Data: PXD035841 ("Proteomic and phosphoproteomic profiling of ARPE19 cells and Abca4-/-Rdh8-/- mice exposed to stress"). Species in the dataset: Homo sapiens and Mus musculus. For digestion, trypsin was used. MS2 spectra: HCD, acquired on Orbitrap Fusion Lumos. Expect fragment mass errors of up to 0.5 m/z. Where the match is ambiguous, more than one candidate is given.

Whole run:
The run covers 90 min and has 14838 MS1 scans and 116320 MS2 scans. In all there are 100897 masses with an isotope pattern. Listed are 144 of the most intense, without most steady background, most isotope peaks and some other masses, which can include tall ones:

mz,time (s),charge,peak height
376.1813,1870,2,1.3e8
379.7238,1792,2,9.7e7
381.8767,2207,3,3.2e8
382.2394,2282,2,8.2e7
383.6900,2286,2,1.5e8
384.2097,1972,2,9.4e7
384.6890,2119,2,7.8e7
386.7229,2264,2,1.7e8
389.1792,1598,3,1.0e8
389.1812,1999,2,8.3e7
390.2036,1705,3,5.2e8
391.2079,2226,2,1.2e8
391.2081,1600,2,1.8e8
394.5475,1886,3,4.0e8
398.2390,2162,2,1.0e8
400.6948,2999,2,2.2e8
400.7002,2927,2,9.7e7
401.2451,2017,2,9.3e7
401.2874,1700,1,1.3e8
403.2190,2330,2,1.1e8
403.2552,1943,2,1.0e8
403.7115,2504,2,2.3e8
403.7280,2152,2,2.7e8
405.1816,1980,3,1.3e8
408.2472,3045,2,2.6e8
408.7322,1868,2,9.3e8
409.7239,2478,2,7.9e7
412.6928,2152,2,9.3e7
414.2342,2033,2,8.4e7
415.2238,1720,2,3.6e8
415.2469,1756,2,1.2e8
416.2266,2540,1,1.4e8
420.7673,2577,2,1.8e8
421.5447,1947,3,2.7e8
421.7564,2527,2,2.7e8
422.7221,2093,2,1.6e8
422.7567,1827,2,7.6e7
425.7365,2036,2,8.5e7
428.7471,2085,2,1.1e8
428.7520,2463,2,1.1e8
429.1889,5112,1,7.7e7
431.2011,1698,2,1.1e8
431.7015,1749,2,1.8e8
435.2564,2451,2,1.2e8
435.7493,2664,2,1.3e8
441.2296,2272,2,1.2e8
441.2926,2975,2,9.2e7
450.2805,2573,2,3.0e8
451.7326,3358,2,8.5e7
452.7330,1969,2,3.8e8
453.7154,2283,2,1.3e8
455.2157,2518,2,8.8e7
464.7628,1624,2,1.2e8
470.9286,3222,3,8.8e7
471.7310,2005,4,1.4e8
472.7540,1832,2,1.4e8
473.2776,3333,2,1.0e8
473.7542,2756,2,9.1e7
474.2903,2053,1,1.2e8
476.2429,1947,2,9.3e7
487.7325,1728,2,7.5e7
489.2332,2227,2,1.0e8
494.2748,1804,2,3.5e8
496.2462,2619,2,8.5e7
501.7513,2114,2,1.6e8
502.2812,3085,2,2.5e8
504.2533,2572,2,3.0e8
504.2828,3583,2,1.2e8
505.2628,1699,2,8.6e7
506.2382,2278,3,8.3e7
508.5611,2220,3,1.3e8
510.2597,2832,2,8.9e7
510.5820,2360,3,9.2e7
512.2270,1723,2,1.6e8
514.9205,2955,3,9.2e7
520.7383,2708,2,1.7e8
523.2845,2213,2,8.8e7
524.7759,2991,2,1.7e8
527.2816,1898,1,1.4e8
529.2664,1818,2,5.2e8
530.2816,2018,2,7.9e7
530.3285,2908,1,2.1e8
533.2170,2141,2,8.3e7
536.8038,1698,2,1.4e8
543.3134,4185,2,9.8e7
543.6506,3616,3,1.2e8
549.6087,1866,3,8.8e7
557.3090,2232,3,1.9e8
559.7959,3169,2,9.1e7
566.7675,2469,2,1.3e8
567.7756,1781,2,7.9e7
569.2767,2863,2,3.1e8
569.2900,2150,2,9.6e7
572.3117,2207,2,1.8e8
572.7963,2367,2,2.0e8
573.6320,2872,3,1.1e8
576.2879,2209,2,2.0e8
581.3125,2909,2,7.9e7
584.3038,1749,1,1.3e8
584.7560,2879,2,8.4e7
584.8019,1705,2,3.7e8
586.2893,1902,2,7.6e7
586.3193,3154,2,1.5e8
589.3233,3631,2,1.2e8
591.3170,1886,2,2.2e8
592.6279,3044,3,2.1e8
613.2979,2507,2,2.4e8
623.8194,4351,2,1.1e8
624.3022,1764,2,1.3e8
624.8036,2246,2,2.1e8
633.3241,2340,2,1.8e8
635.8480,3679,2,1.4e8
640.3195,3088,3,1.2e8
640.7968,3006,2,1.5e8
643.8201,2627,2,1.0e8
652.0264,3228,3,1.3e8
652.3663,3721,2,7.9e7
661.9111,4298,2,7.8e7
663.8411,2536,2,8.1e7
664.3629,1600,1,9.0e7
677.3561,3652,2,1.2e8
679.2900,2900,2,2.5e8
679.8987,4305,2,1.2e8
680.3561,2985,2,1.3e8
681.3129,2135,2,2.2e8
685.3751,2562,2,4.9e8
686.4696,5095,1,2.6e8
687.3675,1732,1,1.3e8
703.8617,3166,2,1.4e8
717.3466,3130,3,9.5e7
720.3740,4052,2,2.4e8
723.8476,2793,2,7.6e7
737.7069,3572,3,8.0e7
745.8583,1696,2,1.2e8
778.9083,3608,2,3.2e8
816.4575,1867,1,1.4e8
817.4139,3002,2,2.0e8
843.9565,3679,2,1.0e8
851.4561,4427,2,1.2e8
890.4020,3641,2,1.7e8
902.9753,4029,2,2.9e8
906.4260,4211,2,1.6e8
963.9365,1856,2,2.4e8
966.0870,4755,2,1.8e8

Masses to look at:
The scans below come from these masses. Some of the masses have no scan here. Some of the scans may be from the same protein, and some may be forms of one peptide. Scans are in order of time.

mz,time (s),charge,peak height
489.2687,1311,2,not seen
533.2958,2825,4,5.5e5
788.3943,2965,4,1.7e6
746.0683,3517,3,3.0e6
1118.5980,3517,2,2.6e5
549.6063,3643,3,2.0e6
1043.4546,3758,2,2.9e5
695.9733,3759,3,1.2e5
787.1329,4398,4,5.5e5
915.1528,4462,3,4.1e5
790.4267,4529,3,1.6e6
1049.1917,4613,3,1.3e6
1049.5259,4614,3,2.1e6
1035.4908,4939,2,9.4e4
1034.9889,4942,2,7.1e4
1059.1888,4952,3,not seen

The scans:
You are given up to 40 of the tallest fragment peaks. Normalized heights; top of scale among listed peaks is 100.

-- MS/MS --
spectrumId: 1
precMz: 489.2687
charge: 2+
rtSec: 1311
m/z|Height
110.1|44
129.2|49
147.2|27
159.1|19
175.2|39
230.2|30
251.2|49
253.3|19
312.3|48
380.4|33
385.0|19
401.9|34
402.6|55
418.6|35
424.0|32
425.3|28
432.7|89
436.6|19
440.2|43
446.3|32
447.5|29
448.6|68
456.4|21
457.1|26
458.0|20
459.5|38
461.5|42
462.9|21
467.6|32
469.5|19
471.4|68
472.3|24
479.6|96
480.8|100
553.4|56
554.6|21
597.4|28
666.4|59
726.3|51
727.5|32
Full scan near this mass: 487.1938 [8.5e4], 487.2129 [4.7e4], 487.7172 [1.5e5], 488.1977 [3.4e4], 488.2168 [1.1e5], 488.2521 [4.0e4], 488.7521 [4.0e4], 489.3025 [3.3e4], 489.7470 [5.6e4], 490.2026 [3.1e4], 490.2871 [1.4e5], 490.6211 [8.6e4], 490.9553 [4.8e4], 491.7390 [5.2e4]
Proposed peptide: SSHLIQHR
Match probability: 99%
Source protein: Zinc finger protein 629 (Znf629, Q6A085)
Peaks accounted for: 110.1 -> Imm-H, 147.2 -> a2, 175.2 -> y1 or b2, 312.3 -> y2, 402.6 -> y6^2 or b7^2, 425.3 -> b4, 440.2 -> y3, 553.4 -> y4, 554.6 -> y4 isotope, 666.4 -> y5

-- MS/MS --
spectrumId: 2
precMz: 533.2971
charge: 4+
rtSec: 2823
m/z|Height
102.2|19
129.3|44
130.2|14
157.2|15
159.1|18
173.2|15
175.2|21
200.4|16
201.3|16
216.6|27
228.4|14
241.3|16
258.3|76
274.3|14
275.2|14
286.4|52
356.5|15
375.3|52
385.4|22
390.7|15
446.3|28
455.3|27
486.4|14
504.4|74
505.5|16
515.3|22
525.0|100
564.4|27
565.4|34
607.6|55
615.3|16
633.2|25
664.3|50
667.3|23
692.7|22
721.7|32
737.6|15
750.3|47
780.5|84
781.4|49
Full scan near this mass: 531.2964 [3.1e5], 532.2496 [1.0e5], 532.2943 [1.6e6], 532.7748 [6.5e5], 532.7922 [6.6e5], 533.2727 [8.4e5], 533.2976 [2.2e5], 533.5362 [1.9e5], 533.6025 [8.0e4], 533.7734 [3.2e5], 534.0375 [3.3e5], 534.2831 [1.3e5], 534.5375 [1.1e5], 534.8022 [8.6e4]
Proposed peptide: KEGTTLGLTVSGGIDKDGKPR picked at isotope +1
Match probability: 40%
Other possibilities: TGAKLPVKWMALESLQTQK picked at isotope +1 (10%); something else (50%)
The fragments do not clearly separate these candidates.
Source protein: Glutamate receptor-interacting protein 1 (Grip1, Q925T6), if the peptide is right
Peaks accounted for under the best match: 157.2 -> y1-18, 175.2 -> y1, 258.3 -> b2, 565.4 -> y11^2, 615.3 -> y12^2, 721.7 -> y14^2, 750.3 -> y15^2

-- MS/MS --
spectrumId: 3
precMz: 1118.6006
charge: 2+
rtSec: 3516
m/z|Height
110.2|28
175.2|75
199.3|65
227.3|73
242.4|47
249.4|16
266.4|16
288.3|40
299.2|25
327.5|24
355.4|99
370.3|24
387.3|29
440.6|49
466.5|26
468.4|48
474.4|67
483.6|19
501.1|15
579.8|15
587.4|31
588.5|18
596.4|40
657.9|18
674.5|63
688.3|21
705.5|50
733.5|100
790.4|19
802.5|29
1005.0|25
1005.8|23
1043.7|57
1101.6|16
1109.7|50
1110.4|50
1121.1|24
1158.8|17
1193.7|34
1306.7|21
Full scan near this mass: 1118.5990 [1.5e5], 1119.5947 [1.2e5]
Proposed peptide: LIAGIQHGC[+57.0215]QDIGAQSLSVLR
Match probability: 99%
Source protein: Inosine-5'-monophosphate dehydrogenase 1 (Impdh1, P50096)
Peaks accounted for: 110.2 -> Imm-H, 175.2 -> y1, 199.3 -> a2, 227.3 -> b2, 288.3 -> y2, 355.4 -> b4, 370.3 -> y3-17, 387.3 -> y3, 468.4 -> b5, 474.4 -> y4, 579.8 -> y11^2, 587.4 -> y5, 596.4 -> b6, 674.5 -> y6, 705.5 -> a7, 733.5 -> b7, 790.4 -> b8, 802.5 -> y7, 1043.7 -> y10, 1109.7 -> p-18^2, 1158.8 -> y11, 1193.7 -> b11, 1306.7 -> b12

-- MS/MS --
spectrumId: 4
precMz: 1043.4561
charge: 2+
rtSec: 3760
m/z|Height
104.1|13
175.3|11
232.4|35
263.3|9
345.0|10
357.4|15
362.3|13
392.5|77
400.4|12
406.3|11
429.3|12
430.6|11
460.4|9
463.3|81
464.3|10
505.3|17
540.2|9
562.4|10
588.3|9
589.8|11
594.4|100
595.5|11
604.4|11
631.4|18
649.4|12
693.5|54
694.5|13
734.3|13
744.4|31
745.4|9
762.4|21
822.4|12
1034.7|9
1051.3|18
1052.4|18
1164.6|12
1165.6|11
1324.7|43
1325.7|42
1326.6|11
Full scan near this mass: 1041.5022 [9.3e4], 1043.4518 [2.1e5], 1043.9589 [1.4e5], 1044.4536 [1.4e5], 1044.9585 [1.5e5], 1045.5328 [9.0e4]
Proposed peptide: VGMGC[+57.0215]GSIC[+57.0215]ITQEVMAC[+57.0215]GR
Match probability: 99%
Source protein: Inosine-5'-monophosphate dehydrogenase 1 (Impdh1, P50096)
Peaks accounted for: 104.1 -> Imm-M, 175.3 -> y1, 232.4 -> y2, 392.5 -> y3, 463.3 -> y4, 464.3 -> y4 isotope, 505.3 -> b5, 562.4 -> b6, 594.4 -> y5, 595.5 -> y5 isotope, 631.4 -> b7-18, 649.4 -> b7, 693.5 -> y6, 694.5 -> y6 isotope, 744.4 -> b8-18, 745.4 -> b8-18 isotope, 762.4 -> b8, 822.4 -> y7, 1034.7 -> p-18^2, 1164.6 -> y10, 1324.7 -> y11, 1325.7 -> y11 isotope

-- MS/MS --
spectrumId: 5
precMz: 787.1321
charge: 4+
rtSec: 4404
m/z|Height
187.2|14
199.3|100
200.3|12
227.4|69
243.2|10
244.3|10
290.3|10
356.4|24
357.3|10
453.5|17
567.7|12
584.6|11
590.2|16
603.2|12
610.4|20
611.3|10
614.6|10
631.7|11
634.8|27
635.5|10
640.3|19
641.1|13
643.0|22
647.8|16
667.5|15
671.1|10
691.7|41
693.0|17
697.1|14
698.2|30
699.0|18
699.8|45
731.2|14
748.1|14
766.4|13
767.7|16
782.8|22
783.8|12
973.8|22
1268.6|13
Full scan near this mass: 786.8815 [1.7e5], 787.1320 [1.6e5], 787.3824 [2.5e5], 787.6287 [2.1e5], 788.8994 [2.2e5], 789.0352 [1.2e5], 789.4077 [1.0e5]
Proposed peptide: LLEMNLM[+15.9949]HAPQVADAILGNQMFTHYDR picked at isotope +1
Match probability: 85%
Other possibilities: something else (15%)
Source protein: Clathrin heavy chain 1 (Cltc, Q68FD5)
Peaks accounted for: 199.3 -> a2, 227.4 -> b2, 290.3 -> y2, 356.4 -> b3, 453.5 -> y3, 590.2 -> y4, 691.7 -> y11^2 or y5, 748.1 -> y12^2, 782.8 -> p-18^4, 973.8 -> y25^3, 1268.6 -> y10

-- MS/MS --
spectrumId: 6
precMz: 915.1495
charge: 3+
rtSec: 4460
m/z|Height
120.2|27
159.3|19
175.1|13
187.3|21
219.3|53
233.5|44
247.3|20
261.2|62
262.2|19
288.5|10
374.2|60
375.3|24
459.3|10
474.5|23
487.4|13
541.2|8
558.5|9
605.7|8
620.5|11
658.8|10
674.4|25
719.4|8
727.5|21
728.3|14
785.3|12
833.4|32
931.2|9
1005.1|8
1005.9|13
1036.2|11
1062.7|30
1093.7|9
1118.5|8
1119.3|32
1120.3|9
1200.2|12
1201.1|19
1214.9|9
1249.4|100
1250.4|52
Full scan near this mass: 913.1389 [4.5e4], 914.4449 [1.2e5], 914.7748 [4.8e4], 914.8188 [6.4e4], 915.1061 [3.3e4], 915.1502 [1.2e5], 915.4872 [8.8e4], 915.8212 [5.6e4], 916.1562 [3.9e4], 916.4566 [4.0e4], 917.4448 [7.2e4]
Proposed peptide: FVPYLIAGIQHGC[+57.0215]QDIGAQ[+0.9840]SLSVLR
Match probability: 40%
Other possibilities: FVPYLIAGIQHGC[+57.0215]Q[+0.9840]DIGAQSLSVLR (20%); FVPYLIAGIQ[+0.9840]HGC[+57.0215]QDIGAQSLSVLR (20%); FVPYLIAGIQHGC[+57.0215]QDIGAQSLSVLR picked at isotope +1 (5%); something else (15%)
Source protein: Inosine-5'-monophosphate dehydrogenase 1 (Impdh1, P50096)
Peaks accounted for under the best match: 120.2 -> Imm-F, 175.1 -> y1, 219.3 -> a2, 247.3 -> b2, 474.5 -> y4, 620.5 -> b5 or b11^2, 674.4 -> y6, 833.4 -> y23^3, 1062.7 -> y20^2, 1119.3 -> y21^2, 1201.1 -> y22^2, 1249.4 -> y23^2

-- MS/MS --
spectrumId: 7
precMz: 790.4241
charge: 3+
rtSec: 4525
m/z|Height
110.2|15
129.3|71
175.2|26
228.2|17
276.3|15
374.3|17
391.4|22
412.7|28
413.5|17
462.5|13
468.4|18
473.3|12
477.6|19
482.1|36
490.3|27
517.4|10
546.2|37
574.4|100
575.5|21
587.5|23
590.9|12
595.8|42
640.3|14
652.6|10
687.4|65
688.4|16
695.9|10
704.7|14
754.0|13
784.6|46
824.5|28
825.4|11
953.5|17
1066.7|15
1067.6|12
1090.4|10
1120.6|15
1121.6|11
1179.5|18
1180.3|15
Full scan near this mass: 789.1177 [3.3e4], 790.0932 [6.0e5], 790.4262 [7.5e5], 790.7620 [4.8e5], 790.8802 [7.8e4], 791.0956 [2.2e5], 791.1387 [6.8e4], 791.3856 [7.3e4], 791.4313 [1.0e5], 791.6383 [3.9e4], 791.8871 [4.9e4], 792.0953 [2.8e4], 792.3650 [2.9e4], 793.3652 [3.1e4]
Proposed peptide: KFDVNTSAVQVLIEHIGNLDR picked at isotope +1
Match probability: 40%
Other possibilities: KFDVNTSAVQ[+0.9840]VLIEHIGNLDR (35%); something else (25%)
The extra dalton could be deamidation or an isotope peak.
Source protein: Clathrin heavy chain 1 (Cltc, Q68FD5), if the peptide is right
Peaks accounted for under the best match: 110.2 -> Imm-H, 175.2 -> y1, 276.3 -> b2, 374.3 -> b3-17, 412.7 -> y7^2, 482.1 -> b9^2, 490.3 -> b4, 517.4 -> y4, 546.2 -> b10^2, 574.4 -> y5, 575.5 -> y5 isotope, 595.8 -> b11^2, 640.3 -> y11^2, 687.4 -> y6, 688.4 -> y6 isotope, 824.5 -> y7, 825.4 -> y7 isotope, 953.5 -> y8, 1066.7 -> y9, 1067.6 -> y9 isotope, 1120.6 -> y20^2

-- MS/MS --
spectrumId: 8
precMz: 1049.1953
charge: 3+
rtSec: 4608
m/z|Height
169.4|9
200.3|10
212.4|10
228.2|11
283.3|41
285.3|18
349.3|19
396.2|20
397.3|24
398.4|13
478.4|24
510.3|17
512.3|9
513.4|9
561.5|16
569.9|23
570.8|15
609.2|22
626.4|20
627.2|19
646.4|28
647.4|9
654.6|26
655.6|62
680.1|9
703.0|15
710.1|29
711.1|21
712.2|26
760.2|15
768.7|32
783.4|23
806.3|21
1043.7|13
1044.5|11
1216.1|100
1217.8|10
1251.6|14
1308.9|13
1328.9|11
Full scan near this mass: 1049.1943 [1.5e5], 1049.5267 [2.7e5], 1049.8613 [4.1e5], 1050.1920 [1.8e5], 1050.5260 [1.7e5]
Proposed peptide: FQEHLQLQNLGINPANIGFSTLTMESDK
Match probability: 90%
Source protein: Clathrin heavy chain 1 (Cltc, Q68FD5)
Peaks accounted for: 349.3 -> y3, 478.4 -> y4, 569.9 -> b9^2, 609.2 -> y5, 626.4 -> b10^2, 710.1 -> y6, 768.7 -> b13^2, 783.4 -> b6, 806.3 -> y15^2, 1251.6 -> b10, 1308.9 -> b11, 1328.9 -> y12

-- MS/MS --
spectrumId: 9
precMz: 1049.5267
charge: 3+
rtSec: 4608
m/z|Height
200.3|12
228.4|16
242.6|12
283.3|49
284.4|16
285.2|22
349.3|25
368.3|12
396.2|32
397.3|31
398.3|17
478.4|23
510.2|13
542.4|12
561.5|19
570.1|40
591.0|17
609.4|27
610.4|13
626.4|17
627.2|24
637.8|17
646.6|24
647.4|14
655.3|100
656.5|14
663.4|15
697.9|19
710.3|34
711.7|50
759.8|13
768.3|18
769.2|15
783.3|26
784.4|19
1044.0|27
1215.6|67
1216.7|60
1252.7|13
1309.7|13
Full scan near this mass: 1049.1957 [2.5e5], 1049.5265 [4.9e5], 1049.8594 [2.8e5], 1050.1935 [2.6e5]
Proposed peptide: FQEHLQLQNLGINPANIGFSTLTMESDK picked at isotope +1
Match probability: 30%
Other possibilities: FQEHLQLQN[+0.9840]LGINPANIGFSTLTMESDK (20%); FQEHLQ[+0.9840]LQNLGINPANIGFSTLTMESDK (15%); FQEHLQLQ[+0.9840]NLGINPANIGFSTLTMESDK (10%); something else (25%)
Source protein: Clathrin heavy chain 1 (Cltc, Q68FD5), if the peptide is right
Peaks accounted for under the best match: 349.3 -> y3, 478.4 -> y4, 542.4 -> b4, 570.1 -> b9^2, 609.4 -> y5, 610.4 -> y5 isotope, 626.4 -> b10^2, 655.3 -> b5, 656.5 -> b5 isotope, 710.3 -> y6, 711.7 -> b12^2, 783.3 -> b6, 1215.6 -> y11, 1216.7 -> y11 isotope

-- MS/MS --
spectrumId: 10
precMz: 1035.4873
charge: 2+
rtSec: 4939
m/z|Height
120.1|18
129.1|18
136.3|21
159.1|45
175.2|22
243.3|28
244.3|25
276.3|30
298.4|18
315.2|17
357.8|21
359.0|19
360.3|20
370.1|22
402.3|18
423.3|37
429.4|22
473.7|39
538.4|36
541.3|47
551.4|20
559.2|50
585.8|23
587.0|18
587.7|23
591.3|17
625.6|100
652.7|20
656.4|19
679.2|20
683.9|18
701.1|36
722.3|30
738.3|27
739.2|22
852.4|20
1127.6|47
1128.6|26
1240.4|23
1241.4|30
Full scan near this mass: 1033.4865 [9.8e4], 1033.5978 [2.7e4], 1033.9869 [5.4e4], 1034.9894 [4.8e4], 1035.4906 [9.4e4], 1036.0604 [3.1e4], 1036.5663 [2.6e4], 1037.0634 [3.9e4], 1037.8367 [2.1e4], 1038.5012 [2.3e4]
Proposed peptide: LDDGWNQIQFNLSDFTR picked at isotope +1
Match probability: 55%
Other possibilities: LDDGWNQ[+0.9840]IQFNLSDFTR (10%); LDDGWNQIQ[+0.9840]FNLSDFTR (10%); LDDGWN[+0.9840]QIQFNLSDFTR (10%); something else (15%)
Source protein: Cilia- and flagella-associated protein 20 (Cfap20, Q8BTU1)
Peaks accounted for under the best match: 120.1 -> Imm-F, 159.1 -> Imm-W, 175.2 -> y1, 276.3 -> y2, 423.3 -> y3, 538.4 -> y4, 559.2 -> a5, 625.6 -> y5, 701.1 -> b6, 738.3 -> y6, 852.4 -> y7, 1127.6 -> y9, 1128.6 -> y9 isotope

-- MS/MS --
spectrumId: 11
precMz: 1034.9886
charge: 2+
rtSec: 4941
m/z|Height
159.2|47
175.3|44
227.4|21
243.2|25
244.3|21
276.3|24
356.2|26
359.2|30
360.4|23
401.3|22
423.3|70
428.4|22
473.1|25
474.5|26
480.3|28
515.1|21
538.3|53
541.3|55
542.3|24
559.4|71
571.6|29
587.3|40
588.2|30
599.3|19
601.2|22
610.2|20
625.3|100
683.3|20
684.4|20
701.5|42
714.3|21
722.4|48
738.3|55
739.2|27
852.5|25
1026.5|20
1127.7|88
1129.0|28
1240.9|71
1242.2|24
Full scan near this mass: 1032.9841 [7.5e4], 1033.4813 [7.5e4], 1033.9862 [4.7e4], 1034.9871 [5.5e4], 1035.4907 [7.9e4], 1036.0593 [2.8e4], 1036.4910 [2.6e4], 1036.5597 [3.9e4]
Proposed peptide: LDDGWNQIQFNLSDFTR
Match probability: 99%
Source protein: Cilia- and flagella-associated protein 20 (Cfap20, Q8BTU1)
Peaks accounted for: 159.2 -> Imm-W, 175.3 -> y1, 276.3 -> y2, 401.3 -> b4, 423.3 -> y3, 538.3 -> y4, 559.4 -> a5, 587.3 -> b5, 625.3 -> y5, 683.3 -> b6-18, 701.5 -> b6, 738.3 -> y6, 739.2 -> y6 isotope, 852.5 -> y7, 1127.7 -> y9, 1240.9 -> y10

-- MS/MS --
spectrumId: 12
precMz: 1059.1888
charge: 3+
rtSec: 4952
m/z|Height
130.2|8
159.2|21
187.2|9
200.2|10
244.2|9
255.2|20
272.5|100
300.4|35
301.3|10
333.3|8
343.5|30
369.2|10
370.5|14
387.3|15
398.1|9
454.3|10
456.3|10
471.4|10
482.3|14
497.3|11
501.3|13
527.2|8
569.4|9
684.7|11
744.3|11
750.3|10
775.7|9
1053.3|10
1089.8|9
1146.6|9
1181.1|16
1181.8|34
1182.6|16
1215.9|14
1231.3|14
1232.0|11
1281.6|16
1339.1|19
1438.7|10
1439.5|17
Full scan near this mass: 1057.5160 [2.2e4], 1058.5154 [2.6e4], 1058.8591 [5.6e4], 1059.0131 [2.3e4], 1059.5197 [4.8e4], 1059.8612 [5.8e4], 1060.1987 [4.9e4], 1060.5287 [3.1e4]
Proposed peptide: WISLNTVALVTDN[+0.9840]AVYHWSMEGESQPVK
Match probability: 55%
Other possibilities: WISLN[+0.9840]TVALVTDNAVYHWSMEGESQPVK (10%); something else (35%)
These differ only in where the modification sits.
Source protein: Clathrin heavy chain 1 (Cltc, Q68FD5), if the peptide is right
Peaks accounted for under the best match: 130.2 -> y1-17, 159.2 -> Imm-W, 272.5 -> a2, 300.4 -> b2, 343.5 -> y3, 369.2 -> b3-18, 387.3 -> b3, 454.3 -> y4-17, 471.4 -> y4, 482.3 -> b4-18, 744.3 -> y7, 1053.3 -> p-18^3, 1089.8 -> y19^2, 1181.8 -> y21^2, 1231.3 -> y22^2, 1281.6 -> y23^2, 1339.1 -> y24^2, 1438.7 -> y26^2

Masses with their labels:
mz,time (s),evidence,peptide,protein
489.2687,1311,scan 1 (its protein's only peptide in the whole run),SSHLIQHR,Znf629 (rests on one peptide)
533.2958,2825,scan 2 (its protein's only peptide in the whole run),KEGTTLGLTVSGGIDKDGKPR picked at isotope +1 (only a guess),"Grip1, if the peptide is right (rests on one peptide)"
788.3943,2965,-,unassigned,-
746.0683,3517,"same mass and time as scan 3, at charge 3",LIAGIQHGC[+57.0215]QDIGAQSLSVLR,Impdh1
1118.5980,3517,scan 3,LIAGIQHGC[+57.0215]QDIGAQSLSVLR,Impdh1
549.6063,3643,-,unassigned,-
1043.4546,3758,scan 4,VGMGC[+57.0215]GSIC[+57.0215]ITQEVMAC[+57.0215]GR,Impdh1
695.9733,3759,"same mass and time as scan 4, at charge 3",VGMGC[+57.0215]GSIC[+57.0215]ITQEVMAC[+57.0215]GR,Impdh1
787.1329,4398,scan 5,LLEMNLM[+15.9949]HAPQVADAILGNQMFTHYDR picked at isotope +1,Cltc
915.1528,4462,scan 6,FVPYLIAGIQHGC[+57.0215]QDIGAQ[+0.9840]SLSVLR (modification uncertain),Impdh1
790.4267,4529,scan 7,KFDVNTSAVQVLIEHIGNLDR picked at isotope +1 (only a guess),"Cltc, if the peptide is right"
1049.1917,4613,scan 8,FQEHLQLQNLGINPANIGFSTLTMESDK,Cltc
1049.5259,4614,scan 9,FQEHLQLQNLGINPANIGFSTLTMESDK picked at isotope +1 (only a guess),"Cltc, if the peptide is right"
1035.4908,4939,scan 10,LDDGWNQIQFNLSDFTR picked at isotope +1 (modification uncertain),Cfap20
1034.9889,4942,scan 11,LDDGWNQIQFNLSDFTR,Cfap20
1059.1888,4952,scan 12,WISLNTVALVTDN[+0.9840]AVYHWSMEGESQPVK (uncertain),"Cltc, if the peptide is right"

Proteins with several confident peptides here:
- Scans 3, 4 and 6: 3 peptides of Inosine-5'-monophosphate dehydrogenase 1 (Impdh1, P50096). These scans cover residues 323-341 and 456-480 of its 514 residues.
- Scans 5 and 8: 2 peptides of Clathrin heavy chain 1 (Cltc, Q68FD5). These scans cover residues 9-36 and 584-610 of its 1675 residues. Scans 7, 9 and 12 may belong here too.